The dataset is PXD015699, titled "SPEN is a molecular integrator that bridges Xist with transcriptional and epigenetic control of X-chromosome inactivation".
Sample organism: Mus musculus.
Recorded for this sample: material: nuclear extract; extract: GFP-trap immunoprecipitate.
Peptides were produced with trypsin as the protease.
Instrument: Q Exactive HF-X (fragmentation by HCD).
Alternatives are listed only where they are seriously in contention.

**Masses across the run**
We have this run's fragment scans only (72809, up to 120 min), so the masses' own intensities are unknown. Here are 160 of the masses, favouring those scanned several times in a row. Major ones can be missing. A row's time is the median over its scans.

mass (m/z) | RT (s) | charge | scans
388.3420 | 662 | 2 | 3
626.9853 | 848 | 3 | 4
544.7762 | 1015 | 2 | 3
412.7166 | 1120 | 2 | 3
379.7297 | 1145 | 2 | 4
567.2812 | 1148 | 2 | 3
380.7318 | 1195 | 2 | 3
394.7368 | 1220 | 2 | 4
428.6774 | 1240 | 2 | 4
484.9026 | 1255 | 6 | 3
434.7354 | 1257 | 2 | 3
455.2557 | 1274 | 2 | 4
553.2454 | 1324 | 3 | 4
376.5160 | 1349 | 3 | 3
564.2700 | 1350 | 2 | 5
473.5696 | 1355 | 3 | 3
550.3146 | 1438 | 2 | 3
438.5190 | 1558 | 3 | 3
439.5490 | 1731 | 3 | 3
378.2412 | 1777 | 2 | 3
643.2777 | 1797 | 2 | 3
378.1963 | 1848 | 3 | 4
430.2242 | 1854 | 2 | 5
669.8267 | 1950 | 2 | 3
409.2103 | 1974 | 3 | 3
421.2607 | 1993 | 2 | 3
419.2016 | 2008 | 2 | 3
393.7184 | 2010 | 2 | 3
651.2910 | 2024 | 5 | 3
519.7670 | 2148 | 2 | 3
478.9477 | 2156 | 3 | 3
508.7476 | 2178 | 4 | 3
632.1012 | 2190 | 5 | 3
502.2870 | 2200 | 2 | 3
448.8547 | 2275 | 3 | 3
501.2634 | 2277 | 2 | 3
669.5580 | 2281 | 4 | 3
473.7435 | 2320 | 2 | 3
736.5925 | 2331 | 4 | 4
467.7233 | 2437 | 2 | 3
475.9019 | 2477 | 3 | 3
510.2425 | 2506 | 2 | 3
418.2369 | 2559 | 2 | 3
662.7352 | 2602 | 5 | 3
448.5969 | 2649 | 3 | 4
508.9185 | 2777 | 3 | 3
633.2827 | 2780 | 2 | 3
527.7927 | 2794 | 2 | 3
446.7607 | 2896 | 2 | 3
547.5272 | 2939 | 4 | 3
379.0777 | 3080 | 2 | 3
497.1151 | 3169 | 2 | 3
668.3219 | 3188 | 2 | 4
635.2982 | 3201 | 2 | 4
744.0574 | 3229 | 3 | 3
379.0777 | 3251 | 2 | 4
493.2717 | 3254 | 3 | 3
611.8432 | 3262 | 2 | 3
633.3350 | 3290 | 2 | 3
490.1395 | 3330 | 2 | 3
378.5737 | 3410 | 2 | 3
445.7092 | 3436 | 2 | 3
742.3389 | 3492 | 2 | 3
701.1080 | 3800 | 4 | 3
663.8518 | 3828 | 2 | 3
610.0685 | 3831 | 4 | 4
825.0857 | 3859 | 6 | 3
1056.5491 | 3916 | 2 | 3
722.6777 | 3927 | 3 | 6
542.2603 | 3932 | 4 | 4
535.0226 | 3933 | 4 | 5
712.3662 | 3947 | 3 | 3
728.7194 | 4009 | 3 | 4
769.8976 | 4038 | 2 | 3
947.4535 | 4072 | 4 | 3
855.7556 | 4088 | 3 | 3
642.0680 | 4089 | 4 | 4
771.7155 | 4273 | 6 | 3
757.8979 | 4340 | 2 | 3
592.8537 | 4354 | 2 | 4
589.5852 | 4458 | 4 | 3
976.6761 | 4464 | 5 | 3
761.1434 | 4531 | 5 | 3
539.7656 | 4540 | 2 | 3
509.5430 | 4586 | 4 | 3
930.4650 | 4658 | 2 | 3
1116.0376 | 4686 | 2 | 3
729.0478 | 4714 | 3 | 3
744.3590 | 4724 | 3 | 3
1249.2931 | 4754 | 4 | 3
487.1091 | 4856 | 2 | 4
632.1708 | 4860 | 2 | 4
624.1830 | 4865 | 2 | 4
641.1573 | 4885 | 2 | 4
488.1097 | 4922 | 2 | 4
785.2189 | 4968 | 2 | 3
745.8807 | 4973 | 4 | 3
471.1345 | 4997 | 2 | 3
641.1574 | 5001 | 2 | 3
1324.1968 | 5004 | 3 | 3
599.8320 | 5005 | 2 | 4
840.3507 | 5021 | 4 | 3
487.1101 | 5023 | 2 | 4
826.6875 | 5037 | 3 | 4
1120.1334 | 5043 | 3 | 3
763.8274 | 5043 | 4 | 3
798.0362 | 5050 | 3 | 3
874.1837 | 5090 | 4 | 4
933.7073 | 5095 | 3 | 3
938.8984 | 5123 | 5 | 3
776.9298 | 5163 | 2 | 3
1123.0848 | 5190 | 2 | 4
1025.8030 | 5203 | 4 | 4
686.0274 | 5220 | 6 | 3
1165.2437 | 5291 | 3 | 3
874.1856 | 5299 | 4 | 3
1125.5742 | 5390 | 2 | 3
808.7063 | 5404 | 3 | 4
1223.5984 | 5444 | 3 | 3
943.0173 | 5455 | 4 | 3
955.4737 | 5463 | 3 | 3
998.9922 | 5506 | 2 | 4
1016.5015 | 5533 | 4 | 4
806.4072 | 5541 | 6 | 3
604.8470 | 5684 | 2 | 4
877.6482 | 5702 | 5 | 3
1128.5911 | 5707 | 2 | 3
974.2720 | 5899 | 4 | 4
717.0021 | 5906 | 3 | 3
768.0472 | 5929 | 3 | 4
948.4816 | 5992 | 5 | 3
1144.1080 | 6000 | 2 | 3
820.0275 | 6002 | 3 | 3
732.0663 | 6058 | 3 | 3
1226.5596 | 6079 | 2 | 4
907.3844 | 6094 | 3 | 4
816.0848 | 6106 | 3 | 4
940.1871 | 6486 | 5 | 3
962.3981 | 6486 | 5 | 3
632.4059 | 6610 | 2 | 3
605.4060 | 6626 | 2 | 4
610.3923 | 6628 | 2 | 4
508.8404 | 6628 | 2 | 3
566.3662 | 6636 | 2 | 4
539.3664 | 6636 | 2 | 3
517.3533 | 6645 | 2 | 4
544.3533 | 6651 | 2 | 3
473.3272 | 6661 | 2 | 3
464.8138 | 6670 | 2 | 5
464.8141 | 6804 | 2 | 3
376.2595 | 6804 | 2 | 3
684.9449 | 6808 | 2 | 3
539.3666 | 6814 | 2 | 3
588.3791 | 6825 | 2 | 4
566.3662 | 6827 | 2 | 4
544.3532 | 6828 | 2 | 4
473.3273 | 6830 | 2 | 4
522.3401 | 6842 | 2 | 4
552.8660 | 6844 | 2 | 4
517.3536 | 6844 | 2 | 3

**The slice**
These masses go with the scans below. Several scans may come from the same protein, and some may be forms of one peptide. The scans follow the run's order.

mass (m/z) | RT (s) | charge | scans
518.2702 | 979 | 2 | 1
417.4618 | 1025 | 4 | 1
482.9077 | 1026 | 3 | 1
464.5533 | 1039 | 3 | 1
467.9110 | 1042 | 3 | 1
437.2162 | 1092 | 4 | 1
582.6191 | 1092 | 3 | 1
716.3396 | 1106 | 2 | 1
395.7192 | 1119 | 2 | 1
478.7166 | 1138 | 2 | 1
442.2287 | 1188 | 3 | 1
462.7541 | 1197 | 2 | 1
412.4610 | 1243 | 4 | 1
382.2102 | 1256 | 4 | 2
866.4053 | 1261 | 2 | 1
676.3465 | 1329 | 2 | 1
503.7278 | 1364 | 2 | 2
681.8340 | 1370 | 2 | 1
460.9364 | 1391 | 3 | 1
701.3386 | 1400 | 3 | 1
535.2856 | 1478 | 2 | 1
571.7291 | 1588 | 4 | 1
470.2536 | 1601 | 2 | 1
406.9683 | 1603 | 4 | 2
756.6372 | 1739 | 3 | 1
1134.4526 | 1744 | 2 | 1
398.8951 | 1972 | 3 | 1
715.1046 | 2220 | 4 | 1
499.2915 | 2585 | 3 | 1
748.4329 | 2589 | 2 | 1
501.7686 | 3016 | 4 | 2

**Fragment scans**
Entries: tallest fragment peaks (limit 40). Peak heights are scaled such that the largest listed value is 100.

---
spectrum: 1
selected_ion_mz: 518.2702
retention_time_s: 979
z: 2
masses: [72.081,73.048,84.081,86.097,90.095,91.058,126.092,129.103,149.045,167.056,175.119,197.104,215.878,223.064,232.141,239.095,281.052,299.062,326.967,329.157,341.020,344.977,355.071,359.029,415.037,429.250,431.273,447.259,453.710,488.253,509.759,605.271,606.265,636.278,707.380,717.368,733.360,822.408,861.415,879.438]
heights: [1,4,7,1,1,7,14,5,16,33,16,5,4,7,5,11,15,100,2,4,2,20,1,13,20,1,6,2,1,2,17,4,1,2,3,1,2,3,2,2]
Hits:
- GRDFEKQR | 99%
From: Zinc finger CCCH domain-containing protein 13 (Zc3h13, E9Q784)
Peak identities: y1 = 175.12 | y3 = 431.27 | y5 = 707.38 | y6 = 822.41 | b3 = 329.16 | b5 = 605.27 | b6 = 733.36 | b7 = 861.42 | b2-NH3 = 197.10 | p-NH3^2 = 509.76 | Imm-K-NH3 = 84.08

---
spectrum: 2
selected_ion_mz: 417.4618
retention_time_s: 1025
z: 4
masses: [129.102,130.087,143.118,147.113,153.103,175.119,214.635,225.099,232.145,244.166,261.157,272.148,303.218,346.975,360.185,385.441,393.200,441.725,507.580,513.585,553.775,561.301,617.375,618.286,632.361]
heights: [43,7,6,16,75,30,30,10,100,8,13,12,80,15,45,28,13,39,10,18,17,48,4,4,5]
Hits:
- EDRIPRDSHEERK | 90%
From: Zinc finger CCCH domain-containing protein 13 (Zc3h13, E9Q784)
Peak identities: y1 = 147.11 | y2 = 303.22 | y4 = 561.30 | y6^2 = 393.20 | b7^2 = 441.73 | b9^2 = 553.78 | b10^2 = 618.29 | b12^3 = 507.58 | y1-H2O = 129.10 | y1-NH3 = 130.09 | y4-H2O^2 = 272.15

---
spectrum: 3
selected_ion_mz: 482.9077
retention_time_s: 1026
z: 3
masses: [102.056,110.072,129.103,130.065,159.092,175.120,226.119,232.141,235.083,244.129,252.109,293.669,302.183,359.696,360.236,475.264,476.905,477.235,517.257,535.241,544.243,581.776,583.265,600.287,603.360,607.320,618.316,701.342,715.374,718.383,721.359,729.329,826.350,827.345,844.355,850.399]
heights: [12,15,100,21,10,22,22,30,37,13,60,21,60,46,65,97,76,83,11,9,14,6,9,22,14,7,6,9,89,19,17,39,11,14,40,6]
Hits:
- QREWEDKDKGR | 99%
From: Zinc finger CCCH domain-containing protein 13 (Zc3h13, E9Q784)
Peak identities: y1 = 175.12 | y2 = 232.14 | y3 = 360.24 | y4 = 475.26 | y5 = 603.36 | y5^2 = 302.18 | y6 = 718.38 | y6^2 = 359.70 | y8^2 = 517.26 | y9^2 = 581.78 | b4 = 600.29 | b5 = 729.33 | b6 = 844.36 | b8^2 = 544.24 | y5-NH3^2 = 293.67 | b4-NH3 = 583.27 | b6-H2O = 826.35 | b6-NH3 = 827.35 | b8-H2O^2 = 535.24 | p-H2O^3 = 476.91 | p-NH3^3 = 477.24 | DK internal = 244.13 | Imm-E = 102.06 | Imm-W = 159.09

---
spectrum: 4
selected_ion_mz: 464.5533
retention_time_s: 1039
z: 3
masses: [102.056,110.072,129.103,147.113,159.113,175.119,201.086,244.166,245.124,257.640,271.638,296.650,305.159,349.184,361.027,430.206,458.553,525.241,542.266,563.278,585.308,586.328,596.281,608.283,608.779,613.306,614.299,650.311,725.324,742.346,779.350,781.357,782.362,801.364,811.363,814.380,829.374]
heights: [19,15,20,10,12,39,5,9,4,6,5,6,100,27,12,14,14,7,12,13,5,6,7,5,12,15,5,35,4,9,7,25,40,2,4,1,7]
Hits:
- QREQAESVDSSR | 99%
From: Zinc finger CCCH domain-containing protein 13 (Zc3h13, E9Q784)
Peak identities: y1 = 175.12 | y3 = 349.18 | y5 = 563.28 | y6 = 650.31 | y7 = 779.35 | b4 = 542.27 | b4^2 = 271.64 | b5 = 613.31 | b6 = 742.35 | b7 = 829.37 | y2-NH3 = 245.12 | b4-NH3 = 525.24 | b5-NH3 = 596.28 | b6-NH3 = 725.32 | b7-H2O = 811.36 | a5 = 585.31 | p-H2O^3 = 458.55 | Imm-E = 102.06

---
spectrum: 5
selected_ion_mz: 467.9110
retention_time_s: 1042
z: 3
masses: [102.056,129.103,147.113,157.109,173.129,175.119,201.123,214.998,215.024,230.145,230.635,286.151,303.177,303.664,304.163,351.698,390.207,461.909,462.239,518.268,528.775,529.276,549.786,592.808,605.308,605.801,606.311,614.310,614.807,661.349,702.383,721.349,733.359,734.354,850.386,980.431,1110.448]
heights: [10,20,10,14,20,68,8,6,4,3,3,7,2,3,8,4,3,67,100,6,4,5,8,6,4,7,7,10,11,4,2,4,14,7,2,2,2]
Hits:
- ERERELERER | 98%
From: Zinc finger CCCH domain-containing protein 13 (Zc3h13, E9Q784)
Peak identities: y1 = 175.12 | y2 = 304.16 | y3^2 = 230.64 | y5 = 702.38 | y5^2 = 351.70 | b2 = 286.15 | b8^2 = 549.79 | b9^2 = 614.31 | y1-H2O = 157.11 | b9-H2O^2 = 605.31 | b9-NH3^2 = 605.80 | a1 = 102.06 | p-H2O^3 = 461.91 | p-NH3^3 = 462.24 | b9^2 iso1 = 614.81

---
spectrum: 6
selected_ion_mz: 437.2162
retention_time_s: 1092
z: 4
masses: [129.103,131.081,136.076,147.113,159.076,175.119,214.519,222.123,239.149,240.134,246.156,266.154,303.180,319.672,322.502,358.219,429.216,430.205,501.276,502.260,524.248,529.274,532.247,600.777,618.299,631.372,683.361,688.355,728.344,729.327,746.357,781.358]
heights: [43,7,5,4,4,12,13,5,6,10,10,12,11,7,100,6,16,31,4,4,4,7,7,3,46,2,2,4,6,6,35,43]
Hits:
- SARDVHDYRDREAR | 99%
From: Zinc finger CCCH domain-containing protein 13 (Zc3h13, E9Q784)
Peak identities: y1 = 175.12 | y2 = 246.16 | y4^2 = 266.15 | y7^3 = 322.50 | b2 = 159.08 | b4 = 430.21 | b5 = 529.27 | b7 = 781.36 | y8-NH3^2 = 532.25 | y9-NH3^2 = 600.78 | a2 = 131.08 | a5 = 501.28 | Imm-Y = 136.08

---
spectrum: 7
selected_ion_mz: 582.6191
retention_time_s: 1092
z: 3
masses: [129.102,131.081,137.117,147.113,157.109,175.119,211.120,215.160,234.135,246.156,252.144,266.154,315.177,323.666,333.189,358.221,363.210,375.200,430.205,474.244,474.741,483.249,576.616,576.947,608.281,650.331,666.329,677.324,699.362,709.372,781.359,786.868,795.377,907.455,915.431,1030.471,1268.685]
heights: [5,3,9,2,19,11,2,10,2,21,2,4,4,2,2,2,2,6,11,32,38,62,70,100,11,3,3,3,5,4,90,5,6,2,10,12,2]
The same neutral mass as scan 6, in a different charge state and at about the same time. Shared peaks include that scan's b4, b7, y1, y2 and y4^2.
Hits:
- SARDVHDYRDREAR | 99%
From: Zinc finger CCCH domain-containing protein 13 (Zc3h13, E9Q784)
Peak identities: y1 = 175.12 | y2 = 246.16 | y3 = 375.20 | y4^2 = 266.15 | y5^2 = 323.67 | y7^2 = 483.25 | b3 = 315.18 | b4 = 430.21 | b6 = 666.33 | b7 = 781.36 | b10^2 = 608.28 | y1-H2O = 157.11 | y7-H2O^2 = 474.24 | y7-NH3^2 = 474.74 | b11-H2O^2 = 677.32 | a2 = 131.08 | p-H2O^3 = 576.62 | p-NH3^3 = 576.95

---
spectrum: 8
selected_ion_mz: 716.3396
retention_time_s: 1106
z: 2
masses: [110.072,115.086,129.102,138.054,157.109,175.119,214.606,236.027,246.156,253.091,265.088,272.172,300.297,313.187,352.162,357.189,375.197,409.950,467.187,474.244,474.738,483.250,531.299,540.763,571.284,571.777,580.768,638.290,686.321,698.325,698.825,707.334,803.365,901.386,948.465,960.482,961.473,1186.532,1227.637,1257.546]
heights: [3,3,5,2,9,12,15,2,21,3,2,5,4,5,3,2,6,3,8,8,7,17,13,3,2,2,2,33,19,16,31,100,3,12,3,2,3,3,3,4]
Relative to scan 7, this peptide measures about 314.17 Da lighter. Shared peaks include scan 7's y1, y2, y3 and y7^2. Moved by the same mass: scan 7's b6 to 352.16 (b3 here), b7 to 467.19 (b4 here).
Hits:
- DVHDYRDREAR | 99%
From: Zinc finger CCCH domain-containing protein 13 (Zc3h13, E9Q784)
Peak identities: y1 = 175.12 | y2 = 246.16 | y3 = 375.20 | y4 = 531.30 | y7^2 = 483.25 | y8^2 = 540.76 | b3 = 352.16 | b4 = 467.19 | b7 = 901.39 | b9 = 1186.53 | y1-H2O = 157.11 | y3-H2O = 357.19 | y7-NH3 = 948.47 | y7-H2O^2 = 474.24 | y7-NH3^2 = 474.74 | p-H2O^2 = 707.33 | HD internal = 253.09 | Imm-H = 110.07

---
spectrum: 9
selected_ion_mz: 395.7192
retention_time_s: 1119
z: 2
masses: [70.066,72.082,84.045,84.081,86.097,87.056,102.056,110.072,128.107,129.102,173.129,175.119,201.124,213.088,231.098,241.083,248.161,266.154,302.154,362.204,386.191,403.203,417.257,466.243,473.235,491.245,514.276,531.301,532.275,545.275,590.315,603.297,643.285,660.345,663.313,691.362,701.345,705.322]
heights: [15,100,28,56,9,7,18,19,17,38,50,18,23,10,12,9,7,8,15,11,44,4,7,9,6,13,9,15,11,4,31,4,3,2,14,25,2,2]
Hits:
- VTVENTK | 99%
From: Zinc finger CCCH domain-containing protein 13 (Zc3h13, E9Q784)
Peak identities: y2 = 248.16 | y3 = 362.20 | y4 = 491.25 | y5 = 590.32 | y6 = 691.36 | b2 = 201.12 | y1-H2O = 129.10 | y4-H2O = 473.24 | a2 = 173.13 | Imm-V = 72.08 | Imm-E-H2O = 84.05 | Imm-K-NH3 = 84.08 | Imm-N = 87.06 | Imm-E = 102.06

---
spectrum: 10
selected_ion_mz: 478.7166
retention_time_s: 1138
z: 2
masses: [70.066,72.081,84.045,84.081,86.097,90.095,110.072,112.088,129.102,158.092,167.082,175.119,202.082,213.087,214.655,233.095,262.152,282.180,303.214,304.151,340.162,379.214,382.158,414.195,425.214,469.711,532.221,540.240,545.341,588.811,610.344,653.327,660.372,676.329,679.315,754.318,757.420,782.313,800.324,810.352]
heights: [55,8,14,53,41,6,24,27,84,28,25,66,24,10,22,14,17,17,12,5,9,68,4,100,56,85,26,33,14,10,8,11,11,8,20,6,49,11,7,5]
Hits:
- EMRDYSR | 99%
From: Zinc finger CCCH domain-containing protein 13 (Zc3h13, E9Q784)
Peak identities: y1 = 175.12 | y2 = 262.15 | y3 = 425.21 | y4 = 540.24 | y6^2 = 414.20 | b4 = 532.22 | b6 = 782.31 | y1-NH3 = 158.09 | y5-NH3 = 679.32 | y5-NH3^2 = 340.16 | y6-NH3 = 810.35 | a2 = 233.10 | a6 = 754.32 | p-H2O^2 = 469.71 | Imm-E-H2O = 84.05 | Imm-R-NH3 = 112.09

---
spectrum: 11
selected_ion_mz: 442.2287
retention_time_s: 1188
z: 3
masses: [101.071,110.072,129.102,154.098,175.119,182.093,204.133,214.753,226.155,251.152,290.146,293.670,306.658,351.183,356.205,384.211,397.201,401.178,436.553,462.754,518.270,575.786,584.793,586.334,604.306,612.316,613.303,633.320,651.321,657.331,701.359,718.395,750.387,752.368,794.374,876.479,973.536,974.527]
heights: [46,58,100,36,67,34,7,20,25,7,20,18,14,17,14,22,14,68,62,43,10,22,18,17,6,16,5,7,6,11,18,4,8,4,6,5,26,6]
Hits:
- REDIHVREDR | 99%
From: Zinc finger CCCH domain-containing protein 13 (Zc3h13, E9Q784)
Peak identities: y1 = 175.12 | y2 = 290.15 | y7^2 = 462.75 | y9^2 = 584.79 | b3 = 401.18 | b5 = 651.32 | b6 = 750.39 | b8^2 = 518.27 | b9^2 = 575.79 | y5-NH3 = 657.33 | p-NH3^3 = 436.55 | IH internal = 251.15 | Imm-H = 110.07

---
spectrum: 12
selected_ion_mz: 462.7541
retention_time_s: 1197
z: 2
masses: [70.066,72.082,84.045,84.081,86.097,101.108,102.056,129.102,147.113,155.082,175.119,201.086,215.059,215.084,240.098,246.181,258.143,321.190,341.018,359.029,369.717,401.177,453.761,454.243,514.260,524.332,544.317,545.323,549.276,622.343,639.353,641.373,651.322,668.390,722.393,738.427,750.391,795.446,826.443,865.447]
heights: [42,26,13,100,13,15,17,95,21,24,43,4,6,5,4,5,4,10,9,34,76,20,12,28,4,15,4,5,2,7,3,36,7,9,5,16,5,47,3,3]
Compared with scan 11, this peptide measures about 400.17 Da lighter. Shared peaks include that scan's b3, b5, b6 and y1.
Hits:
- REDIHVR | 98%
From: Zinc finger CCCH domain-containing protein 13 (Zc3h13, E9Q784)
Peak identities: y1 = 175.12 | y4 = 524.33 | y5 = 639.35 | b3 = 401.18 | b4 = 514.26 | b5 = 651.32 | b6 = 750.39 | a6 = 722.39 | p-NH3^2 = 454.24 | Imm-V = 72.08 | Imm-E-H2O = 84.05 | Imm-L/I = 86.10 | Imm-E = 102.06

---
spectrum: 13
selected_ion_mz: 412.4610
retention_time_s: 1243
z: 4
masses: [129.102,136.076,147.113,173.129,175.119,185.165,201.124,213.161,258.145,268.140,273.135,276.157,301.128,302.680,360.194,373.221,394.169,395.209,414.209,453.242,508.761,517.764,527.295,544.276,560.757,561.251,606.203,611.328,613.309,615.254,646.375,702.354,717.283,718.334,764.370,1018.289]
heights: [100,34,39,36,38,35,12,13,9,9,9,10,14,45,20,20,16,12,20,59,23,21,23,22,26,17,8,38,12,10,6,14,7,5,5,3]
Hits:
- QREQAESVDSSRVR | 90%
From: Zinc finger CCCH domain-containing protein 13 (Zc3h13, E9Q784)
Peak identities: y1 = 175.12 | y5^2 = 302.68 | y6^2 = 360.19 | y8^2 = 453.24 | y9^2 = 517.76 | b3 = 414.21 | b5 = 613.31 | y6-NH3 = 702.35 | y9-H2O^2 = 508.76 | y10-H2O^2 = 544.28 | b2-NH3 = 268.14

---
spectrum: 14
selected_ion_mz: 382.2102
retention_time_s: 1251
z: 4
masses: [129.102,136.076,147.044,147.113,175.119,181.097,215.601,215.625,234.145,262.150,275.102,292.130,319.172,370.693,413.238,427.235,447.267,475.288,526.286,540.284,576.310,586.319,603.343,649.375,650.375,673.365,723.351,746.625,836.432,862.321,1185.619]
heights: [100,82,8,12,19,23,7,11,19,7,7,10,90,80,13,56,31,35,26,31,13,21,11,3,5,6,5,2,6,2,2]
Hits:
- SRGRGPELPEKGSR | 99%
From: Zinc finger CCCH domain-containing protein 13 (Zc3h13, E9Q784)
Peak identities: y1 = 175.12 | y2 = 262.15 | y3 = 319.17 | y4 = 447.27 | y5 = 576.31 | y6 = 673.37 | b7^2 = 370.69 | b8^2 = 427.24 | b10^2 = 540.28 | y4-NH3^2 = 215.63 | b7-NH3 = 723.35 | b8-NH3 = 836.43

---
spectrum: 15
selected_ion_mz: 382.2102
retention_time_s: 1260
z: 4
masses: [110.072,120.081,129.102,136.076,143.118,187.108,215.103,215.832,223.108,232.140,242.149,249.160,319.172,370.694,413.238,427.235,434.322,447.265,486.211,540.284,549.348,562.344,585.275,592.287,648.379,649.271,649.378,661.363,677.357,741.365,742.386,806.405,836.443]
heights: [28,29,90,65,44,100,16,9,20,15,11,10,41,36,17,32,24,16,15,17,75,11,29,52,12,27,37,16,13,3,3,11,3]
The same precursor as scan 14 and at about the same time. Shared peaks include scan 14's b7^2, b8^2, b10^2, y3 and y4.
Hits:
- SRGRGPELPEKGSR | 90%
From: Zinc finger CCCH domain-containing protein 13 (Zc3h13, E9Q784)
Peak identities: y3 = 319.17 | y4 = 447.27 | b7^2 = 370.69 | b8^2 = 427.24 | b10^2 = 540.28 | b8-NH3 = 836.44

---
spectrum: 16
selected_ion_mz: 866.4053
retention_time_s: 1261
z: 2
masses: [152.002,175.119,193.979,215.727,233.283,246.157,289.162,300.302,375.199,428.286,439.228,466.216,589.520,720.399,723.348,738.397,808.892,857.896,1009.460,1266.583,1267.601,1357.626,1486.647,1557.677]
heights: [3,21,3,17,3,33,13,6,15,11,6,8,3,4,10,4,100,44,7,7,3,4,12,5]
Hits:
- DGHRKEDVYQEEAR | 90%
From: Zinc finger CCCH domain-containing protein 13 (Zc3h13, E9Q784)
Peak identities: y1 = 175.12 | y2 = 246.16 | y3 = 375.20 | y8 = 1009.46 | y10 = 1266.58 | y13^2 = 808.89 | b4 = 466.22 | b6 = 723.35 | b11 = 1357.63 | b12 = 1486.65 | b13 = 1557.68 | p-NH3^2 = 857.90

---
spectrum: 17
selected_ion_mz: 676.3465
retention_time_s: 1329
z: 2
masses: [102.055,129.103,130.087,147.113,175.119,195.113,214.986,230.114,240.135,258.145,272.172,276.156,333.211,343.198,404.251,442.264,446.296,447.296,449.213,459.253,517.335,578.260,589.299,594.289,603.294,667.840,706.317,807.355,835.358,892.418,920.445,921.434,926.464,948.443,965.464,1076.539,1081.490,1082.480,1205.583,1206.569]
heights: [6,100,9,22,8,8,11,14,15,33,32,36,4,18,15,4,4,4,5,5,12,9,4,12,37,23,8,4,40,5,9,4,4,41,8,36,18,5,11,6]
Hits:
- RYEEQELKEK | 99%
From: Zinc finger CCCH domain-containing protein 13 (Zc3h13, E9Q784)
Peak identities: y1 = 147.11 | y2 = 276.16 | y3 = 404.25 | y4 = 517.34 | b3 = 449.21 | b4 = 578.26 | b5 = 706.32 | b6 = 835.36 | b7 = 948.44 | b8 = 1076.54 | b9 = 1205.58 | b9^2 = 603.29 | y1-H2O = 129.10 | y1-NH3 = 130.09 | y2-H2O = 258.15 | b9-H2O^2 = 594.29 | a7 = 920.45 | p-NH3^2 = 667.84 | Imm-E = 102.06

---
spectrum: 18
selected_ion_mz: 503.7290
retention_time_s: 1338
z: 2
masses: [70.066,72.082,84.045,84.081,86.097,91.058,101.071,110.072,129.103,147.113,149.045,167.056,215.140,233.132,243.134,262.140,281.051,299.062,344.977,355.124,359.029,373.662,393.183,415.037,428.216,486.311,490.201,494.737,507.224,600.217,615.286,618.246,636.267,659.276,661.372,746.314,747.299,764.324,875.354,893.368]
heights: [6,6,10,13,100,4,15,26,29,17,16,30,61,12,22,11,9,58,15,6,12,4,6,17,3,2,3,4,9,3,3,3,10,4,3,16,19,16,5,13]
Hits:
- LEQENMDK | 99%
From: Zinc finger CCCH domain-containing protein 13 (Zc3h13, E9Q784)
Peak identities: y1 = 147.11 | y2 = 262.14 | y3 = 393.18 | y4 = 507.22 | y5 = 636.27 | y6 = 764.32 | y7 = 893.37 | b2 = 243.13 | y1-H2O = 129.10 | y4-NH3 = 490.20 | y6-H2O = 746.31 | y6-NH3 = 747.30 | y6-H2O^2 = 373.66 | y7-H2O = 875.35 | a2 = 215.14 | Imm-E-H2O = 84.05 | Imm-K-NH3 = 84.08 | Imm-L/I = 86.10 | Imm-Q = 101.07

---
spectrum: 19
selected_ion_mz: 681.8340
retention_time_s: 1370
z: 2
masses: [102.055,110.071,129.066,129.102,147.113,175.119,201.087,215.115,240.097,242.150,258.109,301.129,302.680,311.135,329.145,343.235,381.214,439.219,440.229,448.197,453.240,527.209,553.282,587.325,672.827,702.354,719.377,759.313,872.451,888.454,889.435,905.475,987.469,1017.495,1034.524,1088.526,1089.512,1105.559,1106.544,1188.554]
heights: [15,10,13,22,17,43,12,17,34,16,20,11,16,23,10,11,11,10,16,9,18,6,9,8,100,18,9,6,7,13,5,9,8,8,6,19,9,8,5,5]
Relative to scan 13, this peptide measures about 284.16 Da lighter. Recurring here: that scan's y1 and y8^2. Moved by the same mass: that scan's b5 to 329.15 (b3 here).
Hits:
- EQAESVDSSRVR | 99%
From: Zinc finger CCCH domain-containing protein 13 (Zc3h13, E9Q784)
Peak identities: y1 = 175.12 | y6 = 719.38 | y8 = 905.48 | y8^2 = 453.24 | y9 = 1034.52 | y10 = 1105.56 | y10^2 = 553.28 | b2 = 258.11 | b3 = 329.15 | b7 = 759.31 | b11 = 1188.55 | y5-NH3 = 587.33 | y6-NH3 = 702.35 | y8-NH3 = 888.45 | y9-NH3 = 1017.50 | y10-NH3 = 1088.53 | b2-H2O = 240.10 | b3-H2O = 311.14 | b5-H2O = 527.21 | a1 = 102.06 | p-H2O^2 = 672.83 | AE internal = 201.09

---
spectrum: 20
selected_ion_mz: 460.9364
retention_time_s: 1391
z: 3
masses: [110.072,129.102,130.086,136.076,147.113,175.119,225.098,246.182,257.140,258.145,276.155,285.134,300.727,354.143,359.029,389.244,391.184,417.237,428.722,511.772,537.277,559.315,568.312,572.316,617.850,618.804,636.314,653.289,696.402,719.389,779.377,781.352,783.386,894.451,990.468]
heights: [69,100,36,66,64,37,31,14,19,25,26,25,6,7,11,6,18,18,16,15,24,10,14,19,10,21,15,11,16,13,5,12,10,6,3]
Hits:
- HRDKEDIKIVK | 99%
From: Zinc finger CCCH domain-containing protein 13 (Zc3h13, E9Q784)
Peak identities: y1 = 147.11 | y2 = 246.18 | y5^2 = 300.73 | b6 = 781.35 | b6^2 = 391.18 | b7 = 894.45 | b8^2 = 511.77 | b9^2 = 568.31 | b10^2 = 617.85 | y1-H2O = 129.10 | y1-NH3 = 130.09 | b2-H2O = 276.16 | b9-H2O^2 = 559.32 | Imm-H = 110.07

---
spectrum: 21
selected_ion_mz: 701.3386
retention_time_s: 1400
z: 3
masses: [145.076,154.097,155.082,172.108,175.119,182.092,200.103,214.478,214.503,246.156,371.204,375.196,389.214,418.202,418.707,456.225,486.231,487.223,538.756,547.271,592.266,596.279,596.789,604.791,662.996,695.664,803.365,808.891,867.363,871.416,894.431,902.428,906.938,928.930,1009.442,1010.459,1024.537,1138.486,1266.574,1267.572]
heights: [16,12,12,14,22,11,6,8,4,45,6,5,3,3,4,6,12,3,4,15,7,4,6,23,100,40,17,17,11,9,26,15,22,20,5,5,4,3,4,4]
Against scan 16, this peptide measures about 370.20 Da heavier. Shared peaks include scan 16's y1, y2, y3, y8 and y13^2.
Hits:
- DVRDGHRKEDVYQEEAR | 99%
From: Zinc finger CCCH domain-containing protein 13 (Zc3h13, E9Q784)
Peak identities: y1 = 175.12 | y2 = 246.16 | y3 = 375.20 | y7 = 894.43 | y8 = 1009.44 | y9 = 1138.49 | y13^2 = 808.89 | y16^3 = 663.00 | b3 = 371.20 | b4 = 486.23 | b7^2 = 418.71 | b9^2 = 547.27 | b10^2 = 604.79 | b15^2 = 928.93 | b9-NH3^2 = 538.76 | b10-NH3^2 = 596.28 | p-NH3^3 = 695.66

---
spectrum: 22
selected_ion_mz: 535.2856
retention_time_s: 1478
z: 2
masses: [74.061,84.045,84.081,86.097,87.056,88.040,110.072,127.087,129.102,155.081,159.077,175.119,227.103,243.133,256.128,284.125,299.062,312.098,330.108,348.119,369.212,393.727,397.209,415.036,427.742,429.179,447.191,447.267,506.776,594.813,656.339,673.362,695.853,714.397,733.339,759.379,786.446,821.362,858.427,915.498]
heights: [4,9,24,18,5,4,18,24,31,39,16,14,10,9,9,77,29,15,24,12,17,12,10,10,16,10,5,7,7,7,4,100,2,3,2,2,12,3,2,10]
Relative to scan 14, this peptide measures about 456.26 Da lighter. Recurring here: that scan's y1, y4 and y6.
Hits:
- GPELPEKGSR | 99%
From: Zinc finger CCCH domain-containing protein 13 (Zc3h13, E9Q784)
Peak identities: y1 = 175.12 | y4 = 447.27 | y6 = 673.36 | y7 = 786.45 | y7^2 = 393.73 | y8 = 915.50 | y9^2 = 506.78 | b2 = 155.08 | b3 = 284.13 | b4 = 397.21 | y6-NH3 = 656.34 | a2 = 127.09 | a3 = 256.13 | a4 = 369.21 | PE internal = 227.10 | EL internal = 243.13 | Imm-E-H2O = 84.05 | Imm-K-NH3 = 84.08 | Imm-L/I = 86.10

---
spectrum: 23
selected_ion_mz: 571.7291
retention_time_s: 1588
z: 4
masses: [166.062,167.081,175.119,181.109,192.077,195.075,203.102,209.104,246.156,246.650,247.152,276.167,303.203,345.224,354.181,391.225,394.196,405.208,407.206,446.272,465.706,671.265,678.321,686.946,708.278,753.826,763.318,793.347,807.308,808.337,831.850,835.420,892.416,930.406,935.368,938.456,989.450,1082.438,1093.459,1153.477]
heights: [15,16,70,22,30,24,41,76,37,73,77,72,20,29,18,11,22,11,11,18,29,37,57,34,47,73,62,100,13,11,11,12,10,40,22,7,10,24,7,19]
Hits:
- GSQM(ox)DSHSSGSNYHDSWETR | 99%
From: Zinc finger CCCH domain-containing protein 13 (Zc3h13, E9Q784)
Peak identities: y1 = 175.12 | y2 = 276.17 | y3 = 405.21 | y5 = 678.32 | y6 = 793.35 | y7 = 930.41 | y7^2 = 465.71 | y8 = 1093.46 | y13^2 = 763.32 | y14^2 = 831.85 | y17^3 = 671.27

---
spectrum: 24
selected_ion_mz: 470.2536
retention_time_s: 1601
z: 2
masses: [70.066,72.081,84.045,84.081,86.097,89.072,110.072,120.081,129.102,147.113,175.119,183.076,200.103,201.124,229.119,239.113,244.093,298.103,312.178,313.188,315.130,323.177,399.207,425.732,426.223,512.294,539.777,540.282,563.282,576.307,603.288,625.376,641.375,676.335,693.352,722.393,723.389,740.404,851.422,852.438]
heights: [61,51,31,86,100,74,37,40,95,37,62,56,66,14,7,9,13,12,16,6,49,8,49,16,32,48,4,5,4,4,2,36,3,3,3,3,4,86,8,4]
Hits:
- AQDLLSHR | 99%
From: Zinc finger CCCH domain-containing protein 13 (Zc3h13, E9Q784)
Peak identities: y1 = 175.12 | y2 = 312.18 | y3 = 399.21 | y4 = 512.29 | y5 = 625.38 | y6 = 740.40 | b2 = 200.10 | b3 = 315.13 | y6-H2O = 722.39 | y7-H2O^2 = 425.73 | y7-NH3^2 = 426.22 | b2-NH3 = 183.08 | b3-NH3 = 298.10 | LS internal = 201.12 | DL internal = 229.12 | QD internal = 244.09 | Imm-Q-NH3 = 84.05 | Imm-L/I = 86.10 | Imm-H = 110.07

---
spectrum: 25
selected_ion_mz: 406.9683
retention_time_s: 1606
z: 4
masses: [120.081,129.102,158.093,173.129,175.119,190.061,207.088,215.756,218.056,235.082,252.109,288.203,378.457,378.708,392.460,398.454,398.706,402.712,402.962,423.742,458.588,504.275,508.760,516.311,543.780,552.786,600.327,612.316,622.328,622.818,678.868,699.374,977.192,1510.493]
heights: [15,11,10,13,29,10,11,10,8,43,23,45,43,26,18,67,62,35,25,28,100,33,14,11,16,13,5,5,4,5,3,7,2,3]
Hits:
- NHLREESSRVELR | 99%
From: Zinc finger CCCH domain-containing protein 13 (Zc3h13, E9Q784)
Peak identities: y1 = 175.12 | y2 = 288.20 | y4 = 516.31 | y7^2 = 423.74 | y9^2 = 552.79 | y11^3 = 458.59 | y12^3 = 504.28 | y12^4 = 378.46 | b2 = 252.11 | y1-NH3 = 158.09 | y9-H2O^2 = 543.78 | y10-NH3^2 = 622.33 | y11-NH3^2 = 678.87 | b2-NH3 = 235.08 | p-NH3^4 = 402.71 | y12^4 iso1 = 378.71 | p-NH3^4 iso1 = 402.96

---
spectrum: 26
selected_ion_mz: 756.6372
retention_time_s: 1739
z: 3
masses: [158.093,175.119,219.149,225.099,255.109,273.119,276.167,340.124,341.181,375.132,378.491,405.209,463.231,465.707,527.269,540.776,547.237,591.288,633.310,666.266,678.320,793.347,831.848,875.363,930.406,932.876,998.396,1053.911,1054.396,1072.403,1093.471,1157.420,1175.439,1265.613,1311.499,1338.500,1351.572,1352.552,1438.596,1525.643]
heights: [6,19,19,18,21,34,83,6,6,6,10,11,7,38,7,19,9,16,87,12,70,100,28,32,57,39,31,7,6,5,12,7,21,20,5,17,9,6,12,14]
Against scan 23, this peptide measures about 16.00 Da lighter. Recurring here: that scan's y2, y3, y5, y6, y7, y7^2, y8 and y14^2.
Hits:
- GSQMDSHSSGSNYHDSWETR | 99%
From: Zinc finger CCCH domain-containing protein 13 (Zc3h13, E9Q784)
Peak identities: y1 = 175.12 | y2 = 276.17 | y3 = 405.21 | y4 = 591.29 | y5 = 678.32 | y6 = 793.35 | y7 = 930.41 | y7^2 = 465.71 | y8 = 1093.47 | y8^2 = 547.24 | y11 = 1351.57 | y12 = 1438.60 | y14^2 = 831.85 | y15^2 = 875.36 | y16^2 = 932.88 | y17^2 = 998.40 | b3 = 273.12 | b12 = 1175.44 | b13 = 1338.50 | y1-NH3 = 158.09 | y18-NH3^2 = 1053.91 | b3-H2O = 255.11 | b12-H2O = 1157.42 | SH internal = 225.10 | DSH internal = 340.12 | QMD internal = 375.13

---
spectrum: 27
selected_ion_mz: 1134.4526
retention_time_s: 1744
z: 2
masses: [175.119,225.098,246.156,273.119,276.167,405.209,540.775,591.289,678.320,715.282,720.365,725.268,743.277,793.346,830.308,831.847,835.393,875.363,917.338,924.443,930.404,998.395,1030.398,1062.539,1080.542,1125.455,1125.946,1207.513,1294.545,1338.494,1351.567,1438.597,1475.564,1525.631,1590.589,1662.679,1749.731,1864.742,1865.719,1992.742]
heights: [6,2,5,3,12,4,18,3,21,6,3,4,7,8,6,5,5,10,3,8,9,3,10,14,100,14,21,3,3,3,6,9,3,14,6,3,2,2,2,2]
The same neutral mass as scan 26, in a different charge state and at about the same time. Recurring here: that scan's y5, y6, y7, y11, y12, y14^2, y15^2 and y17^2.
Hits:
- GSQMDSHSSGSNYHDSWETR | 99%
From: Zinc finger CCCH domain-containing protein 13 (Zc3h13, E9Q784)
Peak identities: y1 = 175.12 | y2 = 276.17 | y3 = 405.21 | y4 = 591.29 | y5 = 678.32 | y6 = 793.35 | y7 = 930.40 | y9 = 1207.51 | y10 = 1294.55 | y11 = 1351.57 | y12 = 1438.60 | y13 = 1525.63 | y14 = 1662.68 | y14^2 = 831.85 | y15 = 1749.73 | y15^2 = 875.36 | y16 = 1864.74 | y17^2 = 998.40 | b3 = 273.12 | b7 = 743.28 | b8 = 830.31 | b9 = 917.34 | b13 = 1338.49 | b14 = 1475.56 | b15 = 1590.59 | b18 = 1992.74 | b7-H2O = 725.27 | a7 = 715.28 | p-H2O^2 = 1125.46 | p-NH3^2 = 1125.95 | SH internal = 225.10

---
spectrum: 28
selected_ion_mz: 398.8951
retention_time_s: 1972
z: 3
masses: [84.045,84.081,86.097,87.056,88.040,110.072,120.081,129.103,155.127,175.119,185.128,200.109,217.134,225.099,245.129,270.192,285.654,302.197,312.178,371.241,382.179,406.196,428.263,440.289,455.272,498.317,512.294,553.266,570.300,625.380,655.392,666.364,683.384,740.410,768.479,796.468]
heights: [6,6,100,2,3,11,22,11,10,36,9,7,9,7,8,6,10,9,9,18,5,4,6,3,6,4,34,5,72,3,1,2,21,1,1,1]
Against scan 24, this peptide measures about 255.17 Da heavier. Shared peaks include that scan's y1, y2, y4, y5 and y6. Shifted by that mass: that scan's b2 to 455.27 (b4 here), b3 to 570.30 (b5 here).
Hits:
- VRAQDLLSHR | 99%
From: Zinc finger CCCH domain-containing protein 13 (Zc3h13, E9Q784)
Peak identities: y1 = 175.12 | y2 = 312.18 | y3^2 = 200.11 | y4 = 512.29 | y5 = 625.38 | y6 = 740.41 | b4 = 455.27 | b5 = 570.30 | b5^2 = 285.65 | b6 = 683.38 | b7 = 796.47 | y3-NH3 = 382.18 | b2-NH3^2 = 120.08 | b6-NH3 = 666.36 | a6 = 655.39 | a7 = 768.48 | SH internal = 225.10 | Imm-Q-NH3 = 84.05 | Imm-L/I = 86.10 | Imm-D = 88.04 | Imm-H = 110.07

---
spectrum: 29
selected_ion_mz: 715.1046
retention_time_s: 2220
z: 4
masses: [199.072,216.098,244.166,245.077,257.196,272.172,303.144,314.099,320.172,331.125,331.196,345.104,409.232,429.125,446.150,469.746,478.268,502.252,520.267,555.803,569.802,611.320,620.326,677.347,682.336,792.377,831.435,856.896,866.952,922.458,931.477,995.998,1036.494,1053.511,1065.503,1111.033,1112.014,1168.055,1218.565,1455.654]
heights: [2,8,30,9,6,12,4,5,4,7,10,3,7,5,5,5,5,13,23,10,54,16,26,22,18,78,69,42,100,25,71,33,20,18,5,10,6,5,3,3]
Hits:
- KKEEDVGVERGNLETHEDSQVFSPK | 90%
From: Zinc finger CCCH domain-containing protein 13 (Zc3h13, E9Q784)
Peak identities: y2 = 244.17 | y3 = 331.20 | y4 = 478.27 | y9 = 1036.49 | y16^2 = 922.46 | b2 = 257.20

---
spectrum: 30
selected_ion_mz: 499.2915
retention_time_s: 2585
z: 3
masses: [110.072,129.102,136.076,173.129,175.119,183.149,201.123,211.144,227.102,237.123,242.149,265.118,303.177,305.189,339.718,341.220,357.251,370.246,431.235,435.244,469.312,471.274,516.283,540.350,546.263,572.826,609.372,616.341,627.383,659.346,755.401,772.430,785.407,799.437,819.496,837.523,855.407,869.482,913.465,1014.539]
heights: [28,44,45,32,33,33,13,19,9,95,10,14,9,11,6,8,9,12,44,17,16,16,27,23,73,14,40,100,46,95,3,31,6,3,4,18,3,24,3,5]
Hits:
- KAAVVASPLLDQQR | 99%
From: Zinc finger CCCH domain-containing protein 13 (Zc3h13, E9Q784)
Peak identities: y1 = 175.12 | y2 = 303.18 | y3 = 431.24 | y4 = 546.26 | y5 = 659.35 | y6 = 772.43 | y7 = 869.48 | y7^2 = 435.24 | b4 = 370.25 | b5 = 469.31 | b6 = 540.35 | b7 = 627.38 | b9 = 837.52 | y4-NH3^2 = 265.12 | y6-NH3 = 755.40 | b7-H2O = 609.37 | b7-H2O^2 = 305.19 | PL-CO internal = 183.15 | PL internal = 211.14 | AAV internal = 242.15 | AAVV internal = 341.22

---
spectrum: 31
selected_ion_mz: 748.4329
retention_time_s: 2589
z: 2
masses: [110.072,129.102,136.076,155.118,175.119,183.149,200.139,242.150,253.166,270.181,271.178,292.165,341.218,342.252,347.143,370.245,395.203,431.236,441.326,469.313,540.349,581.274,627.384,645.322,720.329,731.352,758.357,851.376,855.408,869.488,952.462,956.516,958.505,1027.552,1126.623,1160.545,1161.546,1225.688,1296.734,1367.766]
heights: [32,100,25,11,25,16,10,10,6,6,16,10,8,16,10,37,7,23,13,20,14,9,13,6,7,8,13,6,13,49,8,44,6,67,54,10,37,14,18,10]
The same neutral mass as scan 30, in a different charge state and at about the same time. Recurring here: scan 30's b4, b5, b6, b7, y1, y3 and y7.
Hits:
- KAAVVASPLLDQQR | 99%
From: Zinc finger CCCH domain-containing protein 13 (Zc3h13, E9Q784)
Peak identities: y1 = 175.12 | y3 = 431.24 | y7 = 869.49 | y8 = 956.52 | y9 = 1027.55 | y10 = 1126.62 | y11 = 1225.69 | y12 = 1296.73 | y13 = 1367.77 | b2 = 200.14 | b3 = 271.18 | b4 = 370.25 | b5 = 469.31 | b6 = 540.35 | b7 = 627.38 | b3-H2O = 253.17 | a4 = 342.25 | AAV internal = 242.15 | AVV internal = 270.18 | AAVV internal = 341.22

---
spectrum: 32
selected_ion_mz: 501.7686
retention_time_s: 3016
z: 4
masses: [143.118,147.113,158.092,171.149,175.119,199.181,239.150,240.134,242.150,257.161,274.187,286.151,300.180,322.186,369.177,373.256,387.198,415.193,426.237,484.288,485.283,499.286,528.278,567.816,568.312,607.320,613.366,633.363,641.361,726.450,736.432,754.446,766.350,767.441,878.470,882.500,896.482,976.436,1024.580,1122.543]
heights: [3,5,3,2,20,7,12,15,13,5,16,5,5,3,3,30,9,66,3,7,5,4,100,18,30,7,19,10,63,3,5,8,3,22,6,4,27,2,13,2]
Hits:
- REEIIIQKEVS(ph)PEVVR | 98%
From: Zinc finger CCCH domain-containing protein 13 (Zc3h13, E9Q784)
Peak identities: y1 = 175.12 | y2 = 274.19 | y3 = 373.26 | y5^2 = 300.18 | y6 = 766.35 | b2 = 286.15 | b3 = 415.19 | b4 = 528.28 | b5 = 641.36 | b6 = 754.45 | b7 = 882.50 | y1-NH3 = 158.09 | y2-NH3 = 257.16 | y4-H2O = 484.29 | y7-H3PO4 = 767.44 | y8-H3PO4 = 896.48 | y9-H3PO4 = 1024.58 | y11-H3PO4^2 = 633.36 | b6-H2O = 736.43 | a3 = 387.20 | a5 = 613.37 | a6 = 726.45 | IQ internal = 242.15 | IQKE internal = 499.29

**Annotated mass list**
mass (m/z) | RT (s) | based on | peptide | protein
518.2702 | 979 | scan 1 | GRDFEKQR | Zc3h13
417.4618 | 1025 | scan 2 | EDRIPRDSHEERK | Zc3h13
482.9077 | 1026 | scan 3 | QREWEDKDKGR | Zc3h13
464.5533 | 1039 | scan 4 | QREQAESVDSSR | Zc3h13
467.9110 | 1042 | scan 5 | ERERELERER | Zc3h13
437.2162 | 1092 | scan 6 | SARDVHDYRDREAR | Zc3h13
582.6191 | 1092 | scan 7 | SARDVHDYRDREAR | Zc3h13
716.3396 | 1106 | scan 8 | DVHDYRDREAR | Zc3h13
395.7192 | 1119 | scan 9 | VTVENTK | Zc3h13
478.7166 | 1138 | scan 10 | EMRDYSR | Zc3h13
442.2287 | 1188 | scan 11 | REDIHVREDR | Zc3h13
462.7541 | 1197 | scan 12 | REDIHVR | Zc3h13
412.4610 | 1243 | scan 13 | QREQAESVDSSRVR | Zc3h13
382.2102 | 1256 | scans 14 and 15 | SRGRGPELPEKGSR | Zc3h13
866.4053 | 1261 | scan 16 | DGHRKEDVYQEEAR | Zc3h13
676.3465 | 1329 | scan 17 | RYEEQELKEK | Zc3h13
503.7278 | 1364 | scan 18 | LEQENMDK | Zc3h13
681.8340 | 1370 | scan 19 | EQAESVDSSRVR | Zc3h13
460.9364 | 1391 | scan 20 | HRDKEDIKIVK | Zc3h13
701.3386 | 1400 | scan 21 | DVRDGHRKEDVYQEEAR | Zc3h13
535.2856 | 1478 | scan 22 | GPELPEKGSR | Zc3h13
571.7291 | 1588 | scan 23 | GSQM(ox)DSHSSGSNYHDSWETR | Zc3h13
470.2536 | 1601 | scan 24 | AQDLLSHR | Zc3h13
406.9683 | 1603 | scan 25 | NHLREESSRVELR | Zc3h13
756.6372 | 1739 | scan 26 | GSQMDSHSSGSNYHDSWETR | Zc3h13
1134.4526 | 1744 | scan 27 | GSQMDSHSSGSNYHDSWETR | Zc3h13
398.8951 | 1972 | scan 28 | VRAQDLLSHR | Zc3h13
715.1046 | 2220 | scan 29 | KKEEDVGVERGNLETHEDSQVFSPK | Zc3h13
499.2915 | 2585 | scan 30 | KAAVVASPLLDQQR | Zc3h13
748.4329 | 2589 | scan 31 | KAAVVASPLLDQQR | Zc3h13
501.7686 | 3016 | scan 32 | REEIIIQKEVS(ph)PEVVR | Zc3h13

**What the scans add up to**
- Scans 1, 2, 3, 4, 5, 6, 7, 8, 9, 10, 11, 12, 13, 14, 15, 16, 17, 18, 19, 20, 21, 22, 23, 24, 25, 26, 27, 28, 29, 30, 31 and 32: 27 peptides of Zinc finger CCCH domain-containing protein 13 (Zc3h13, E9Q784). These scans cover residues 8-14, 121-131, 180-203, 236-249, 301-308, 471-477, 490-503, 572-588, 593-605, 624-637, 641-660, 761-770, 861-871, 878-897, 980-989, 996-1017 and 1047-1071 of its 1729 residues.